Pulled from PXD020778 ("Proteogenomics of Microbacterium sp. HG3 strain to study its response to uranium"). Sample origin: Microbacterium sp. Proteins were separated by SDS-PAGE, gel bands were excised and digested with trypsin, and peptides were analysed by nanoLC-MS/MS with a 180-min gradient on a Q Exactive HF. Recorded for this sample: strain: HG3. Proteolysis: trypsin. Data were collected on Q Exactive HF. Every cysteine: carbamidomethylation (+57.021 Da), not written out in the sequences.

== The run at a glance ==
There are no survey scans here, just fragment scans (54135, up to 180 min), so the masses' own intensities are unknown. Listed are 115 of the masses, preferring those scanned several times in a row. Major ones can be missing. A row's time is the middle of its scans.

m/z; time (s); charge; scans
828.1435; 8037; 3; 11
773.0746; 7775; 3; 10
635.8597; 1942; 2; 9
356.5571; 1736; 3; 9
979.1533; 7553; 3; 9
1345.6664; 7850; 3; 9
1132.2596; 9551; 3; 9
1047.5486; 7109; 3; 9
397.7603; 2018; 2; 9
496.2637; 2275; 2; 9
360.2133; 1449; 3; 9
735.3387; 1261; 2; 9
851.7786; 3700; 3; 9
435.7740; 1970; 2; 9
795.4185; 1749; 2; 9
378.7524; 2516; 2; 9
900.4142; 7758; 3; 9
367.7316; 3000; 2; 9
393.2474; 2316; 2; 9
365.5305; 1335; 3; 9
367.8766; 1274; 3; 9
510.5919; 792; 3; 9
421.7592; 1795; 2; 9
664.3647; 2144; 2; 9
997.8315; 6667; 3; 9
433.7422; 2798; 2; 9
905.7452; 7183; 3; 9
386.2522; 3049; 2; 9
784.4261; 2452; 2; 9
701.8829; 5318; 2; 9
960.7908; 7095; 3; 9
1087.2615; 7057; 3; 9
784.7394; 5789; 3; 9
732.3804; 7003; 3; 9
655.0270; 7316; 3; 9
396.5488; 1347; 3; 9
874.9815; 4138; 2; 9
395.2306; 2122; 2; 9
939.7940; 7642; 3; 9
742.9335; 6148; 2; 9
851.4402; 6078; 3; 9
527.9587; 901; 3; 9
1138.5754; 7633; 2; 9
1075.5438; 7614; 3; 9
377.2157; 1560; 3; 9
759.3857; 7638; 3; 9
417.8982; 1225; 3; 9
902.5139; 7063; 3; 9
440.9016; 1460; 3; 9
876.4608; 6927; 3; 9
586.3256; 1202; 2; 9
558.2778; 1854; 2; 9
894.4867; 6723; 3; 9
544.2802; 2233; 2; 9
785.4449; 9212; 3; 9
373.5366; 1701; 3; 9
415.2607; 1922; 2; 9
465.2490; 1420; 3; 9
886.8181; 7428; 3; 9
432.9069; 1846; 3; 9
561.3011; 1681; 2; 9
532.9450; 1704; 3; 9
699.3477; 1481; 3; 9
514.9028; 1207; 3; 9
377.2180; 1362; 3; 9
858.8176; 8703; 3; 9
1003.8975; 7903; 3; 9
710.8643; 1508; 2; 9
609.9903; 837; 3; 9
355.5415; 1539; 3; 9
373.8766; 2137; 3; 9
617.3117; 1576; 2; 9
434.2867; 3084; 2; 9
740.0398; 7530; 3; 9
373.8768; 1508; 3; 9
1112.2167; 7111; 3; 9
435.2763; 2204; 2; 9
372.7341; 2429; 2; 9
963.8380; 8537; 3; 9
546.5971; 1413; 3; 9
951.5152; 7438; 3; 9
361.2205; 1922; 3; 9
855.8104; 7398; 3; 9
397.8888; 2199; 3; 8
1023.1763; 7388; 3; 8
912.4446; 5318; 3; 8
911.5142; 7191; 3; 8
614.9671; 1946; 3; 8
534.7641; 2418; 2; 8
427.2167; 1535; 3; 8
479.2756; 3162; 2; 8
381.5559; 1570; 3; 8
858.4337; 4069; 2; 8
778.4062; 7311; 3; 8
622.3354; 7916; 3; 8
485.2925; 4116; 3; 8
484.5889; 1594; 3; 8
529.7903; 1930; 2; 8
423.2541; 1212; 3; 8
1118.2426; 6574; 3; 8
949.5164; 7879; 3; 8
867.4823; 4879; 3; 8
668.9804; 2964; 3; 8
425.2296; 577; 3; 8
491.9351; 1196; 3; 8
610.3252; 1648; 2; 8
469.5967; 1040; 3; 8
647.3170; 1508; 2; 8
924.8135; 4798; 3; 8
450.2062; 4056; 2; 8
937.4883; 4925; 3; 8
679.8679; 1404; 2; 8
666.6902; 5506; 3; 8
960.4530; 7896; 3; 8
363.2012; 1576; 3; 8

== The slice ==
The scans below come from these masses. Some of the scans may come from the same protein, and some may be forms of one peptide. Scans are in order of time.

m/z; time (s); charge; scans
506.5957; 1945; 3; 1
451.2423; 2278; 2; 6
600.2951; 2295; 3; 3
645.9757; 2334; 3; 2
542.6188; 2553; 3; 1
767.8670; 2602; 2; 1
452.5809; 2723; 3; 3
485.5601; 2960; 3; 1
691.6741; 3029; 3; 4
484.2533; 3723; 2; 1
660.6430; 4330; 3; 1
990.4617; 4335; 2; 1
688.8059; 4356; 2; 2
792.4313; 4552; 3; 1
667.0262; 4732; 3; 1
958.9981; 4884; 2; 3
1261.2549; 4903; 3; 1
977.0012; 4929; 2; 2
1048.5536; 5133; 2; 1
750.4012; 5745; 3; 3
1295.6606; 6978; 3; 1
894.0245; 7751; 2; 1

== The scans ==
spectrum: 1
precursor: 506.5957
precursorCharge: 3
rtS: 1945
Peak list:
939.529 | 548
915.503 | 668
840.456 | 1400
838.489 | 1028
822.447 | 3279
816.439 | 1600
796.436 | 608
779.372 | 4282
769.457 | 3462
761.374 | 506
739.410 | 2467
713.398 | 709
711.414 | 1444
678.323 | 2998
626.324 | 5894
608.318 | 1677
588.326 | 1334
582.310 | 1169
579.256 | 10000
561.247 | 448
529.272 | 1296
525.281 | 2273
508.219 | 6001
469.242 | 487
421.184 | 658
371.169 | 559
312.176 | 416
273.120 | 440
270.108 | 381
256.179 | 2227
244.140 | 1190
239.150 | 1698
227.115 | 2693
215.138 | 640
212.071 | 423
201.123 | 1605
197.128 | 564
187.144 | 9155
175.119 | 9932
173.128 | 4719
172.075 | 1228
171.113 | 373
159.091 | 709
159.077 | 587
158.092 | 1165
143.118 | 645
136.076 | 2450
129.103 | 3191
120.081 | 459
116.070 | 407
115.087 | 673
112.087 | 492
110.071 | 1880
Proposed sequence: VRPGDTITVASMDR - 0.99
Peak annotations:
* 175.119 = y1 +R
* 421.184 = y3 +MD
* 508.219 = y4 +S
* 579.256 = y5 +A
* 678.323 = y6 +V
* 779.372 = y7 +T
* 256.179 = b2 +VR
* 525.281 = b5 +PGD
* 626.324 = b6 +T
* 739.410 = b7 +I
* 840.456 = b8 +T
* 939.529 = b9 +V
* 158.092 = y1-NH3
* 273.120 = y2-NH3
* 561.247 = y5-H2O
* 761.374 = y7-H2O
* 239.150 = b2-NH3
* 120.081 = b2-NH3^2
* 608.318 = b6-H2O
* 822.447 = b8-H2O
* 711.414 = a7
* 143.118 = int(VA-CO)
* 159.077 = int(AS)
* 171.113 = int(VA)
* 173.128 = int(TV-CO)
* 187.144 = int(TI-CO)
* 197.128 = int(TI-H2O)
* 201.123 = int(TV)
* 215.138 = int(TI)
* 270.108 = int(PGD)
* 112.087 = imm(R-NH3)

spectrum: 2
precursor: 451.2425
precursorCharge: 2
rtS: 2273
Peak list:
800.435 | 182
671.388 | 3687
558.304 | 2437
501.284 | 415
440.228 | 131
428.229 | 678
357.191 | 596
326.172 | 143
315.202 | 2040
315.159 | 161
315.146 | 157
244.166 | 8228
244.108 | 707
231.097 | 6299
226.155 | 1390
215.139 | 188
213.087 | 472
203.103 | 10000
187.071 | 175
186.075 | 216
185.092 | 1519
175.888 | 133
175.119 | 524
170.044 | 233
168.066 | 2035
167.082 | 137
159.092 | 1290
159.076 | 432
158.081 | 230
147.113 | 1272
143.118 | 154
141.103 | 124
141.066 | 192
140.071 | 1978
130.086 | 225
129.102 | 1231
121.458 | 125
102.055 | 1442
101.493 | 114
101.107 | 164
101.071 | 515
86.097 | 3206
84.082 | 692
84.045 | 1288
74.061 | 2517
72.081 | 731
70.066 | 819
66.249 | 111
Proposed sequence: TELGWAPK - 0.99
Peak annotations:
* 147.113 = y1 +K
* 244.166 = y2 +P
* 315.202 = y3 +A
* 501.284 = y4 +W
* 558.304 = y5 +G
* 671.388 = y6 +L
* 800.435 = y7 +E
* 231.097 = b2 +TE
* 129.102 = y1-H2O
* 130.086 = y1-NH3
* 226.155 = y2-H2O
* 213.087 = b2-H2O
* 326.172 = b3-H2O
* 74.061 = a1
* 203.103 = a2
* 244.108 = int(GW)
* 315.146 = int(GWA)
* 357.191 = int(LGW)
* 428.229 = int(LGWA)
* 70.066 = imm(P)
* 84.045 = imm(E-H2O)
* 84.082 = imm(K-NH3)
* 86.097 = imm(L/I)
* 101.107 = imm(K)
* 102.055 = imm(E)
* 159.092 = imm(W)

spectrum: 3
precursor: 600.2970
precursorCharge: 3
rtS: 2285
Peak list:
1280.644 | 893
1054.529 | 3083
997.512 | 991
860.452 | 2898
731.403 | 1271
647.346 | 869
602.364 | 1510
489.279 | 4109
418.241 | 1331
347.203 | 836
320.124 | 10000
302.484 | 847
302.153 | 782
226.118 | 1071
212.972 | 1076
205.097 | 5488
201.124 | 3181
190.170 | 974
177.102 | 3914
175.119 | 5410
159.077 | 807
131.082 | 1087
Proposed sequence: FGDLSPQGHEEIAAATR - 0.99
Peak annotations:
* 175.119 = y1 +R
* 347.203 = y3 +AT
* 418.241 = y4 +A
* 489.279 = y5 +A
* 602.364 = y6 +I
* 731.403 = y7 +E
* 860.452 = y8 +E
* 997.512 = y9 +H
* 1054.529 = y10 +G
* 205.097 = b2 +FG
* 320.124 = b3 +D
* 177.102 = a2
* 201.124 = int(LS)
* 226.118 = int(PQ)

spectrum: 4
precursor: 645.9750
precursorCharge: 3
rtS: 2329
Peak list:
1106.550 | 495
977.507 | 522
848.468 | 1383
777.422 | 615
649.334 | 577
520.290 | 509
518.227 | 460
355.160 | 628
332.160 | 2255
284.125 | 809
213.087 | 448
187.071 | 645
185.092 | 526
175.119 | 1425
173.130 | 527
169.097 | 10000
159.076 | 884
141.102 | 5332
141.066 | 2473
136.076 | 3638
Proposed sequence: ADPAYPSQEEAKETLMR - 0.99
From: Cell division protein ZapE (zapE, A0ACD4BBT9, Microbacterium maritypicum)
Peak annotations:
* 175.119 = y1 +R
* 520.290 = y4 +TLM
* 649.334 = y5 +E
* 777.422 = y6 +K
* 848.468 = y7 +A
* 977.507 = y8 +E
* 1106.550 = y9 +E
* 187.071 = b2 +AD
* 284.125 = b3 +P
* 355.160 = b4 +A
* 518.227 = b5 +Y
* 159.076 = a2
* 332.160 = int(PAY)
* 136.076 = imm(Y)

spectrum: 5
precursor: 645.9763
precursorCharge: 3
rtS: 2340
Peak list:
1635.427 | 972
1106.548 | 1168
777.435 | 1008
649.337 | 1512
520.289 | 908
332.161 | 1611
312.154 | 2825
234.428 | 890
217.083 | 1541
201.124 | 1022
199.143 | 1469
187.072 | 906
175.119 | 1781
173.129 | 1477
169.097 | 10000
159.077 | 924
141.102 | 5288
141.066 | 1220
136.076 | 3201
Same precursor as scan 4 and at about the same time. Recurring here: that scan's b2, y1, y4, y5, y6 and y9.
Proposed sequence: ADPAYPSQEEAKETLMR - 0.90
From: Cell division protein ZapE (zapE, A0ACD4BBT9, Microbacterium maritypicum)
Peak annotations:
* 175.119 = y1 +R
* 520.289 = y4 +TLM
* 649.337 = y5 +E
* 777.435 = y6 +K
* 1106.548 = y9 +EEA
* 187.072 = b2 +AD
* 159.077 = a2
* 332.161 = int(PAY)
* 136.076 = imm(Y)

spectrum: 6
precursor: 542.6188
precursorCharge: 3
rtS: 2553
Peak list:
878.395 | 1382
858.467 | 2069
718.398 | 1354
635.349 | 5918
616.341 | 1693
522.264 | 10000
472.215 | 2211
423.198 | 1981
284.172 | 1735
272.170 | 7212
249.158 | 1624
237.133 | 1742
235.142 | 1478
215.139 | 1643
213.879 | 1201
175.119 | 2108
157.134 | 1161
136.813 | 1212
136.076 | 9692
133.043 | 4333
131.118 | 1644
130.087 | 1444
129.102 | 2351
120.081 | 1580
Proposed sequence: HVDAVILCTGYLHK - 0.90
Peak annotations:
* 284.172 = y2 +HK
* 718.398 = y6
* 237.133 = b2 +HV
* 423.198 = b4 +DA
* 522.264 = b5 +V
* 635.349 = b6 +I
* 129.102 = y1-H2O
* 130.087 = y1-NH3
* 133.043 = imm(C(cam))
* 136.076 = imm(Y)

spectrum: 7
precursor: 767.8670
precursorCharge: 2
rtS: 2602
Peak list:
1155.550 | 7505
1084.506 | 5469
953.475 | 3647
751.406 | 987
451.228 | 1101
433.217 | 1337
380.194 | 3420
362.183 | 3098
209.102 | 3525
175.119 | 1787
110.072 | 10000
Proposed sequence: EIHAMSDSFQTLR - 0.90
From: Cell division protein ZapE (zapE, A0ACD4BBT9, Microbacterium maritypicum)
Peak annotations:
* 175.119 = y1 +R
* 751.406 = y6
* 953.475 = y8 +SD
* 1084.506 = y9 +M
* 1155.550 = y10 +A
* 380.194 = b3 +EIH
* 451.228 = b4 +A
* 362.183 = b3-H2O
* 433.217 = b4-H2O
* 209.102 = int(HA)
* 110.072 = imm(H)

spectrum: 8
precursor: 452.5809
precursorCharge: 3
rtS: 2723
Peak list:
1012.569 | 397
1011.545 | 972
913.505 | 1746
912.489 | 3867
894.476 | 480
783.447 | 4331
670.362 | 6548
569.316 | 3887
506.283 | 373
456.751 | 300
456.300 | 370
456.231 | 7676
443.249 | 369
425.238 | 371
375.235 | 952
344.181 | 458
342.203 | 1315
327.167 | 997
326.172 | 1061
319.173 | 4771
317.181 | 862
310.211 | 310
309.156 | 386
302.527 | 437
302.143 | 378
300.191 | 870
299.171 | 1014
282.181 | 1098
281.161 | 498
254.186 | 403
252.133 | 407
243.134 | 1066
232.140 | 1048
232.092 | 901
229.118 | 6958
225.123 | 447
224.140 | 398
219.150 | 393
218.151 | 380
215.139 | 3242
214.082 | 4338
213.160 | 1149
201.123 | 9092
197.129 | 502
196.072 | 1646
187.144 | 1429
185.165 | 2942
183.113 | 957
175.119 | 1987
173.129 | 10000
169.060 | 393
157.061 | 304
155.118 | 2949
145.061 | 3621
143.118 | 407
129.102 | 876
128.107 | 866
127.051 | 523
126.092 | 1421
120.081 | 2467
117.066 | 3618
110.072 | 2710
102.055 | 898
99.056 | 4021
Proposed sequence: GSSLVELTLHSGR - 0.99
From: rRNA pseudouridine synthase (NMQ05_06835, A0ACD4B9X4, Microbacterium maritypicum)
Peak annotations:
* 175.119 = y1 +R
* 232.140 = y2 +G
* 319.173 = y3 +S
* 456.231 = y4 +H
* 569.316 = y5 +L
* 670.362 = y6 +T
* 783.447 = y7 +L
* 912.489 = y8 +E
* 456.751 = y8^2
* 506.283 = y9^2 +V
* 145.061 = b2 +GS
* 232.092 = b3 +S
* 302.143 = y3-NH3
* 894.476 = y8-H2O
* 127.051 = b2-H2O
* 214.082 = b3-H2O
* 327.167 = b4-H2O
* 117.066 = a2
* 173.129 = int(SL-CO)
* 183.113 = int(SL-H2O)
* 185.165 = int(LV-CO)
* 187.144 = int(LT-CO)
* 197.129 = int(LT-H2O)
* 201.123 = int(SL)
* 213.160 = int(LV)
* 215.139 = int(LT)
* 225.123 = int(EL-H2O)
* 229.118 = int(VE)
* 243.134 = int(EL)
* 282.181 = int(SLV-H2O)
* 300.191 = int(SLV)
* 326.172 = int(ELT-H2O)
* 342.203 = int(LVE)
* 344.181 = int(ELT)
* 443.249 = int(VELT)
* 102.055 = imm(E)
* 110.072 = imm(H)

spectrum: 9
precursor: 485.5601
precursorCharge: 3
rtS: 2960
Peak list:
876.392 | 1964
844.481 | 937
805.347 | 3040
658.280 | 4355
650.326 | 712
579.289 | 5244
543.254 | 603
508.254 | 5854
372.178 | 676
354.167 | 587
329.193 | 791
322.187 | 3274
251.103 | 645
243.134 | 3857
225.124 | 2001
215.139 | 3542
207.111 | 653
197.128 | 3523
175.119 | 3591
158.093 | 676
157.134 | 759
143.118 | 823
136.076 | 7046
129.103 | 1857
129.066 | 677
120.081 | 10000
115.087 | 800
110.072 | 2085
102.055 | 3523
Proposed sequence: DGDRVDFAAGEFR - 0.99
Peak annotations:
* 175.119 = y1 +R
* 322.187 = y2 +F
* 508.254 = y4 +GE
* 579.289 = y5 +A
* 650.326 = y6 +A
* 543.254 = b5
* 658.280 = b6 +D
* 805.347 = b7 +F
* 876.392 = b8 +A
* 158.093 = y1-NH3
* 129.066 = int(AG)
* 102.055 = imm(E)
* 120.081 = imm(F)

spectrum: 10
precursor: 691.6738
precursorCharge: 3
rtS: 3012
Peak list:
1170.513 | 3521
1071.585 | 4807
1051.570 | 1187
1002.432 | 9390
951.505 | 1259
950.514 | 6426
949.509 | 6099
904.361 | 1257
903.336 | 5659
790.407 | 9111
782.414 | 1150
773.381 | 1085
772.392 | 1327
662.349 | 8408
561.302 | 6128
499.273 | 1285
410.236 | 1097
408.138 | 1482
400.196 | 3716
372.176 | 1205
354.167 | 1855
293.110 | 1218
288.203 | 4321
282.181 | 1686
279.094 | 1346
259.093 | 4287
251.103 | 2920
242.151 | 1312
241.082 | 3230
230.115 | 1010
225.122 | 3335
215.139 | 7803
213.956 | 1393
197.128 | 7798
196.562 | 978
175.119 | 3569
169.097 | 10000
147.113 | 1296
Proposed sequence: VYHVCDEVPAIQTGSEIR - 0.99
Peak annotations:
* 175.119 = y1 +R
* 288.203 = y2 +I
* 561.302 = y5 +GSE
* 662.349 = y6 +T
* 790.407 = y7 +Q
* 1071.585 = y10 +PAI
* 400.196 = b3 +VYH
* 499.273 = b4 +V
* 1002.432 = b8
* 1170.513 = b10 +PA
* 772.392 = y7-H2O
* 773.381 = y7-NH3
* 169.097 = int(PA)
* 197.128 = int(VP)
* 230.115 = int(QT)
* 242.151 = int(IQ)
* 282.181 = int(PAI)

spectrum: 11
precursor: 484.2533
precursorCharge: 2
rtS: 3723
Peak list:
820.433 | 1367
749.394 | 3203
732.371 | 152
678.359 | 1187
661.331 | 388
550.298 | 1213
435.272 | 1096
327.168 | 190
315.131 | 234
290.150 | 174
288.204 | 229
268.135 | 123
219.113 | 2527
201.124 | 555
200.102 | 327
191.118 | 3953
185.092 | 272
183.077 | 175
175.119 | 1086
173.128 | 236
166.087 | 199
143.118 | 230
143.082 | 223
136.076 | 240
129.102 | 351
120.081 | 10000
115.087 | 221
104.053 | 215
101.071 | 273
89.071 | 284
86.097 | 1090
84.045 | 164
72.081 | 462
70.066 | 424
Proposed sequence: FAAQDFLR - 0.99
From: Cell division protein ZapE (zapE, A0ACD4BBT9, Microbacterium maritypicum)
Peak annotations:
* 175.119 = y1 +R
* 288.204 = y2 +L
* 435.272 = y3 +F
* 550.298 = y4 +D
* 678.359 = y5 +Q
* 749.394 = y6 +A
* 820.433 = y7 +A
* 219.113 = b2 +FA
* 290.150 = b3 +A
* 661.331 = y5-NH3
* 732.371 = y6-NH3
* 191.118 = a2
* 115.087 = int(AA-CO)
* 143.082 = int(AA)
* 200.102 = int(AQ)
* 315.131 = int(AQD)
* 84.045 = imm(Q-NH3)
* 86.097 = imm(L/I)
* 101.071 = imm(Q)
* 120.081 = imm(F)

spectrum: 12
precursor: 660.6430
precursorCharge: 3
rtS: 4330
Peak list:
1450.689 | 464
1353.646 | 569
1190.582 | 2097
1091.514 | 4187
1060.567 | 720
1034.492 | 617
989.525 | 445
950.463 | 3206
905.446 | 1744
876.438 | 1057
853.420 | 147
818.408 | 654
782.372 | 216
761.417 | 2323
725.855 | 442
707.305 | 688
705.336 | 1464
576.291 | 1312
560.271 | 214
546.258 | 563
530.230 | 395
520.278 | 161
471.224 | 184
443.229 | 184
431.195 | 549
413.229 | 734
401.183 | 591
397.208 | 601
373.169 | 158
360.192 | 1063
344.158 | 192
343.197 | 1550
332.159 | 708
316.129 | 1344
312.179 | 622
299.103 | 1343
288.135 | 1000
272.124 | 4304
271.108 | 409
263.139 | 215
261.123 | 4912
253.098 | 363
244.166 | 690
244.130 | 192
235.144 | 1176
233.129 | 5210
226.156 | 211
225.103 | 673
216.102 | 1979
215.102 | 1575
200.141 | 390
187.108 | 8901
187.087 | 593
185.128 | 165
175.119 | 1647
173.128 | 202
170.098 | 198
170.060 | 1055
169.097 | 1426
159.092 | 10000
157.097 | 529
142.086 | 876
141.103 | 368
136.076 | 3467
Proposed sequence: DVWEPYVGESIEYTHR - 0.99
Peak annotations:
* 175.119 = y1 +R
* 312.179 = y2 +H
* 413.229 = y3 +T
* 576.291 = y4 +Y
* 705.336 = y5 +E
* 818.408 = y6 +I
* 905.446 = y7 +S
* 1034.492 = y8 +E
* 1091.514 = y9 +G
* 546.258 = y9^2
* 1190.582 = y10 +V
* 1353.646 = y11 +Y
* 1450.689 = y12 +P
* 725.855 = y12^2
* 215.102 = b2 +DV
* 401.183 = b3 +W
* 530.230 = b4 +E
* 187.108 = a2
* 157.097 = int(VG)
* 233.129 = int(PY-CO)
* 235.144 = int(YV-CO)
* 261.123 = int(PY)
* 263.139 = int(YV)
* 288.135 = int(WE-CO)
* 316.129 = int(WE)
* 360.192 = int(PYV)
* 136.076 = imm(Y)
* 159.092 = imm(W)

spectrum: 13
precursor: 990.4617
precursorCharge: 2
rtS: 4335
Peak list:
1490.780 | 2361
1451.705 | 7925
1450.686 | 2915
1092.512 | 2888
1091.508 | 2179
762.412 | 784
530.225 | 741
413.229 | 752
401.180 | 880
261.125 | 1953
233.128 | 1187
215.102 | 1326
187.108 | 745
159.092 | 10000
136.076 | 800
Same neutral mass as scan 12, at another charge and at about the same time. Shared peaks include that scan's b2, b3, b4, y3, y9 and y12.
Proposed sequence: DVWEPYVGESIEYTHR - 0.90
Peak annotations:
* 413.229 = y3 +THR
* 1091.508 = y9
* 1450.686 = y12 +PYV
* 215.102 = b2 +DV
* 401.180 = b3 +W
* 530.225 = b4 +E
* 187.108 = a2
* 136.076 = imm(Y)
* 159.092 = imm(W)
* 1092.512 = y9 iso1

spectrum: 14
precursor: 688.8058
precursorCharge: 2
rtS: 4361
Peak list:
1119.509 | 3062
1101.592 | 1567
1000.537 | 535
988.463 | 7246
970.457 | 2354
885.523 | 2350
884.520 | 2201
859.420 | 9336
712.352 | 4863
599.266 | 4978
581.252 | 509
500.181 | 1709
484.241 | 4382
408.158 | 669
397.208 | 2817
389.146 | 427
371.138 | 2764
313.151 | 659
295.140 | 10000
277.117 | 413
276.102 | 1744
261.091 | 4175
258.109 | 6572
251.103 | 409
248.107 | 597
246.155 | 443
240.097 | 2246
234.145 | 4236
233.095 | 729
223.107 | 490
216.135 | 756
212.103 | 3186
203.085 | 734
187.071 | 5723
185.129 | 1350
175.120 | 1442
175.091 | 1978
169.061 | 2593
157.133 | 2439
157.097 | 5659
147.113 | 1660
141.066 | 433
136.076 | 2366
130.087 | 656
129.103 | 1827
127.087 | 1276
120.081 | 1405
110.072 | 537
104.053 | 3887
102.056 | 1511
Proposed sequence: EGAMEFLDSYSK - 0.99
Peak annotations:
* 147.113 = y1 +K
* 234.145 = y2 +S
* 397.208 = y3 +Y
* 484.241 = y4 +S
* 599.266 = y5 +D
* 712.352 = y6 +L
* 859.420 = y7 +F
* 988.463 = y8 +E
* 1119.509 = y9 +M
* 187.071 = b2 +EG
* 258.109 = b3 +A
* 389.146 = b4 +M
* 129.103 = y1-H2O
* 130.087 = y1-NH3
* 216.135 = y2-H2O
* 581.252 = y5-H2O
* 970.457 = y8-H2O
* 169.061 = b2-H2O
* 240.097 = b3-H2O
* 371.138 = b4-H2O
* 500.181 = b5-H2O
* 102.056 = a1
* 175.091 = int(AM-CO)
* 203.085 = int(AM)
* 223.107 = int(SY-CO)
* 233.095 = int(ME-CO)
* 251.103 = int(SY)
* 261.091 = int(ME)
* 277.117 = int(EF)
* 408.158 = int(MEF)
* 104.053 = imm(M)
* 120.081 = imm(F)
* 136.076 = imm(Y)

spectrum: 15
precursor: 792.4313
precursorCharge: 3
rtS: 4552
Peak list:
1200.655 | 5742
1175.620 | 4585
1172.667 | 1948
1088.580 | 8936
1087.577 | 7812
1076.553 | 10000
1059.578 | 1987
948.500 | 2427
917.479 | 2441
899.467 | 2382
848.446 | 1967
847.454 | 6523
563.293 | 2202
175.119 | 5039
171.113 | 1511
Proposed sequence: TRISDSGLSVAIVGATGQVGTVMR - 0.90
Peak annotations:
* 175.119 = y1 +R
* 563.293 = y5
* 847.454 = y8 +GQV
* 948.500 = y9 +T
* 1076.553 = y11 +GA
* 1175.620 = y12 +V
* 1059.578 = y22^2
* 917.479 = b9
* 1087.577 = b11 +VA
* 1200.655 = b12 +I
* 899.467 = b9-H2O
* 848.446 = b18-H2O^2
* 1172.667 = a12
* 171.113 = int(GL)
* 1088.580 = b11 iso1

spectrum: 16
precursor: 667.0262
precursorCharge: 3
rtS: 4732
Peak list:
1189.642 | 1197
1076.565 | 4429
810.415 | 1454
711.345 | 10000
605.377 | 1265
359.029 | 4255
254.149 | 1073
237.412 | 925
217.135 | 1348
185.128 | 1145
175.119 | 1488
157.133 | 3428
Proposed sequence: AILVHAINDEIVPFYER - 0.90
From: GNAT family N-acetyltransferase (F6W70_17095, A0AAD3X010, Microbacterium maritypicum)
Peak annotations:
* 175.119 = y1 +R
* 711.345 = y5
* 810.415 = y6 +V
* 185.128 = b2 +AI
* 605.377 = b6
* 1076.565 = b10
* 157.133 = a2

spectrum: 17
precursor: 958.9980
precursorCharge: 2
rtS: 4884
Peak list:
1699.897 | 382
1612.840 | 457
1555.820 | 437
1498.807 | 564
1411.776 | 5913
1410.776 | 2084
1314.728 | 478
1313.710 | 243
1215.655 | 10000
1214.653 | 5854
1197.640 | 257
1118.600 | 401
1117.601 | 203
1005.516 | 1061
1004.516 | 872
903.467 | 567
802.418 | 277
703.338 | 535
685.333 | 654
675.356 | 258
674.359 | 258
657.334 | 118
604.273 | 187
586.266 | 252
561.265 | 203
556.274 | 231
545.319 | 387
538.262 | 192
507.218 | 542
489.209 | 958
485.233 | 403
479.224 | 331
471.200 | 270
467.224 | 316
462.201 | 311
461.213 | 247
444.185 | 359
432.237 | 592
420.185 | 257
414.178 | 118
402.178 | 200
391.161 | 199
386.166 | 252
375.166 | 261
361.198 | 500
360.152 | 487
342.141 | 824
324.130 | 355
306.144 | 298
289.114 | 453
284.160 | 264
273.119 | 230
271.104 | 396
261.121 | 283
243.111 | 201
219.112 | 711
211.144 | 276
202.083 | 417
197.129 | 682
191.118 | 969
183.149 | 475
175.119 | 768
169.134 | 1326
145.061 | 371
Proposed sequence: AFSGGSPVPLTTQELAWR - 0.99
Peak annotations:
* 175.119 = y1 +R
* 361.198 = y2 +W
* 432.237 = y3 +A
* 545.319 = y4 +L
* 674.359 = y5 +E
* 802.418 = y6 +Q
* 903.467 = y7 +T
* 1004.516 = y8 +T
* 1117.601 = y9 +L
* 1214.653 = y10 +P
* 1313.710 = y11 +V
* 1410.776 = y12 +P
* 219.112 = b2 +AF
* 306.144 = b3 +S
* 420.185 = b5 +GG
* 507.218 = b6 +S
* 604.273 = b7 +P
* 703.338 = b8 +V
* 657.334 = y5-NH3
* 402.178 = b5-H2O
* 489.209 = b6-H2O
* 586.266 = b7-H2O
* 685.333 = b8-H2O
* 191.118 = a2
* 479.224 = a6
* 202.083 = int(SGG)
* 284.160 = int(SPV)
* 289.114 = int(SGGS)
* 1005.516 = y8 iso1

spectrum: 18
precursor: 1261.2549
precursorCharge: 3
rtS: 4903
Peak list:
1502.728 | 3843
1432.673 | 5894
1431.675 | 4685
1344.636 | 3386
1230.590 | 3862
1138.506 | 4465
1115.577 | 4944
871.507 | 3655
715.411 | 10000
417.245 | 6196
Proposed sequence: WAGHGVAMAGAEPLVQDAADETTASNDEDGVAQVIER picked at isotope +1 - 0.90
Peak annotations:
* 417.245 = y3 +IER
* 715.411 = y6 +AQV
* 871.507 = y8 +GV
* 1115.577 = y10 +ED
* 1230.590 = y11 +D
* 1344.636 = y12 +N
* 1431.675 = y13 +S
* 1502.728 = y14 +A
* 1138.506 = b12
* 1432.673 = y13 iso1

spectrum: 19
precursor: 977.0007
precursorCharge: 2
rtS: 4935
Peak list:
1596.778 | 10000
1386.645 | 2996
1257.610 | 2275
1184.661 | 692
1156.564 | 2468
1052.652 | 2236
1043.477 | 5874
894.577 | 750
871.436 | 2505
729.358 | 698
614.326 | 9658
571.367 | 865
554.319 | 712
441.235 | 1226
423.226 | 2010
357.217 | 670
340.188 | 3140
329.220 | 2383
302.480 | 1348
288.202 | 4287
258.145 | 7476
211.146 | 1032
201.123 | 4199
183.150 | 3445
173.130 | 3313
Proposed sequence: SLGVPIETIGDAADPNDLR - 0.99
From: WYL domain-containing protein (PWF71_08445, A0AAJ5VE97, Microbacterium maritypicum)
Peak annotations:
* 288.202 = y2 +LR
* 614.326 = y5 +PND
* 729.358 = y6 +D
* 871.436 = y8 +AA
* 1043.477 = y10 +GD
* 1156.564 = y11 +I
* 1257.610 = y12 +T
* 1386.645 = y13 +E
* 1596.778 = y15 +PI
* 201.123 = b2 +SL
* 258.145 = b3 +G
* 357.217 = b4 +V
* 173.130 = a2
* 329.220 = a4
* 183.150 = int(PI-CO)
* 211.146 = int(PI)
* 340.188 = int(PIE)
* 441.235 = int(PIET)
* 554.319 = int(PIETI)

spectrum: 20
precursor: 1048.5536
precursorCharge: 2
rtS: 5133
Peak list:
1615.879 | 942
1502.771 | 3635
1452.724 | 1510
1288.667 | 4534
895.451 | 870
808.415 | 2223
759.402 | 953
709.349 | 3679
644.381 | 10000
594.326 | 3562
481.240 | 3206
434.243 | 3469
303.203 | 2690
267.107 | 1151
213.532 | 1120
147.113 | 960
Proposed sequence: TLEHLDVSLETVDPIMGVK - 0.99
Peak annotations:
* 147.113 = y1 +K
* 303.203 = y3 +GV
* 434.243 = y4 +M
* 644.381 = y6 +PI
* 759.402 = y7 +D
* 1288.667 = y12
* 1502.771 = y14 +DV
* 1615.879 = y15 +L
* 481.240 = b4
* 594.326 = b5 +L
* 709.349 = b6 +D
* 808.415 = b7 +V
* 895.451 = b8 +S
* 1452.724 = b13
* 267.107 = int(EH)

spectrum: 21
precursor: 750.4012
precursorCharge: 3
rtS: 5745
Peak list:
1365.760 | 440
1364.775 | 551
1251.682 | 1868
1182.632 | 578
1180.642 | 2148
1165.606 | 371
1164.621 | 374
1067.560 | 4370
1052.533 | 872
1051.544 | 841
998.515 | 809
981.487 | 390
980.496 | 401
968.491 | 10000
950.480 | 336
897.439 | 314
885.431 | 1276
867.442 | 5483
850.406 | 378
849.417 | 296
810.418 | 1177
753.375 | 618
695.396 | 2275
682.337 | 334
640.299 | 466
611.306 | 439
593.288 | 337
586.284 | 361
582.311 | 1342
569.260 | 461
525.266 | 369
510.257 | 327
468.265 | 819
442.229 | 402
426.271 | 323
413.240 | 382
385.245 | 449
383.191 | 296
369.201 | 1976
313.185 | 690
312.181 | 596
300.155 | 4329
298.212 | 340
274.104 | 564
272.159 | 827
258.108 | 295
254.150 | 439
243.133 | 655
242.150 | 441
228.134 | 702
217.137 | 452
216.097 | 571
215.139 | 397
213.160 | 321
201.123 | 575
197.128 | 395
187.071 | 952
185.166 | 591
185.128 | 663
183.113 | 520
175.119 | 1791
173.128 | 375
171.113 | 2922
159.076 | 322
Proposed sequence: LGELNTEGALALVTGDLNVGHR - 0.99
Peak annotations:
* 175.119 = y1 +R
* 312.181 = y2 +H
* 369.201 = y3 +G
* 468.265 = y4 +V
* 582.311 = y5 +N
* 695.396 = y6 +L
* 810.418 = y7 +D
* 867.442 = y8 +G
* 968.491 = y9 +T
* 1067.560 = y10 +V
* 1180.642 = y11 +L
* 1251.682 = y12 +A
* 1364.775 = y13 +L
* 171.113 = b2 +LG
* 300.155 = b3 +E
* 413.240 = b4 +L
* 885.431 = b9
* 998.515 = b10 +L
* 1182.632 = b12 +AL
* 950.480 = y9-H2O
* 510.257 = b5-NH3
* 611.306 = b6-NH3
* 980.496 = b10-H2O
* 981.487 = b10-NH3
* 1051.544 = b11-H2O
* 1052.533 = b11-NH3
* 1164.621 = b12-H2O
* 1165.606 = b12-NH3
* 272.159 = a3
* 385.245 = a4
* 159.076 = int(TG)
* 173.128 = int(VT-CO)
* 183.113 = int(VT-H2O)
* 185.128 = int(AL)
* 185.166 = int(LV-CO)
* 187.071 = int(GE)
* 201.123 = int(VT)
* 213.160 = int(LV)
* 215.139 = int(EL-CO)
* 216.097 = int(NT)
* 228.134 = int(LN)
* 242.150 = int(GAL)
* 243.133 = int(EL)
* 258.108 = int(EGA)
* 274.104 = int(TGD)
* 298.212 = int(LAL)
* 313.185 = int(GALA)
* 442.229 = int(DLNV)

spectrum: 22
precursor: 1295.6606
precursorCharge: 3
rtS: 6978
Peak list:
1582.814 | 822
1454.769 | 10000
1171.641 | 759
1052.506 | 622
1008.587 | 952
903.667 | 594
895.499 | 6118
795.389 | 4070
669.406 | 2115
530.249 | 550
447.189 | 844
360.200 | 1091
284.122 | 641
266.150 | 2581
Proposed sequence: AIETDPPAPGATEQVQQLEDVLQPGEYLPEPLVGQR - 0.90
Peak annotations:
* 360.200 = y3 +GQR
* 669.406 = y6 +PLV
* 895.499 = y8 +PE
* 1008.587 = y9 +L
* 1171.641 = y10 +Y
* 1454.769 = y13 +PGE
* 1582.814 = y14 +Q
* 530.249 = b5
* 795.389 = b8 +PPA
* 266.150 = int(PPA)
* 284.122 = int(PGE)
* 447.189 = int(PGEY)

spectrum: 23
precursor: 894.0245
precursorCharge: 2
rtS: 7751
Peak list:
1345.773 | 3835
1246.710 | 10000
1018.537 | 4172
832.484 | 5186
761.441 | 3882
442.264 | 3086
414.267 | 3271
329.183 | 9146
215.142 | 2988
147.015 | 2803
Proposed sequence: LTNLVVALMATEIGLTK - 0.90
From: WYL domain-containing protein (PWF71_08445, A0AAJ5VE97, Microbacterium maritypicum)
Peak annotations:
* 761.441 = y7
* 832.484 = y8 +A
* 1246.710 = y12
* 1345.773 = y13 +V
* 215.142 = b2 +LT
* 329.183 = b3 +N
* 442.264 = b4 +L

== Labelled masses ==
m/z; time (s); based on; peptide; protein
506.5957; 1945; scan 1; VRPGDTITVASMDR; -
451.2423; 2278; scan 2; TELGWAPK; -
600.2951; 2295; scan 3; FGDLSPQGHEEIAAATR; -
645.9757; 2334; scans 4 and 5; ADPAYPSQEEAKETLMR; zapE
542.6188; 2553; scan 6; HVDAVILCTGYLHK; -
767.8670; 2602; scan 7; EIHAMSDSFQTLR; zapE
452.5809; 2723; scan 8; GSSLVELTLHSGR; rRNA pseudouridine synthase (A0ACD4B9X4)
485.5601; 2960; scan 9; DGDRVDFAAGEFR; -
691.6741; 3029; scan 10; VYHVCDEVPAIQTGSEIR; -
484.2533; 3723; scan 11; FAAQDFLR; zapE
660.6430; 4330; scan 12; DVWEPYVGESIEYTHR; -
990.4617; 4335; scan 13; DVWEPYVGESIEYTHR; -
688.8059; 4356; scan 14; EGAMEFLDSYSK; -
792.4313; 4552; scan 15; TRISDSGLSVAIVGATGQVGTVMR; -
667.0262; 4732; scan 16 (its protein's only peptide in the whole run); AILVHAINDEIVPFYER; GNAT family N-acetyltransferase (A0AAD3X010) (rests on one peptide)
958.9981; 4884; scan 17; AFSGGSPVPLTTQELAWR; -
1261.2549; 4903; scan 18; WAGHGVAMAGAEPLVQDAADETTASNDEDGVAQVIER picked at isotope +1; -
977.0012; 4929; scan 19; SLGVPIETIGDAADPNDLR; WYL domain-containing protein (A0AAJ5VE97)
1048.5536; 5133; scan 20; TLEHLDVSLETVDPIMGVK; -
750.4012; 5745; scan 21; LGELNTEGALALVTGDLNVGHR; -
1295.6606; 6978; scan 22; AIETDPPAPGATEQVQQLEDVLQPGEYLPEPLVGQR; -
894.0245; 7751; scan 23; LTNLVVALMATEIGLTK; WYL domain-containing protein (A0AAJ5VE97)

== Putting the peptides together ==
- Scans 4, 5, 7 and 11: 3 peptides of Cell division protein ZapE (zapE, A0ACD4BBT9, Microbacterium maritypicum). These scans cover residues 45-61 and 190-210 of its 345 residues.
- Scans 19 and 23: 2 peptides of WYL domain-containing protein (PWF71_08445, A0AAJ5VE97, Microbacterium maritypicum). These scans cover residues 11-27 and 63-81 of its 330 residues.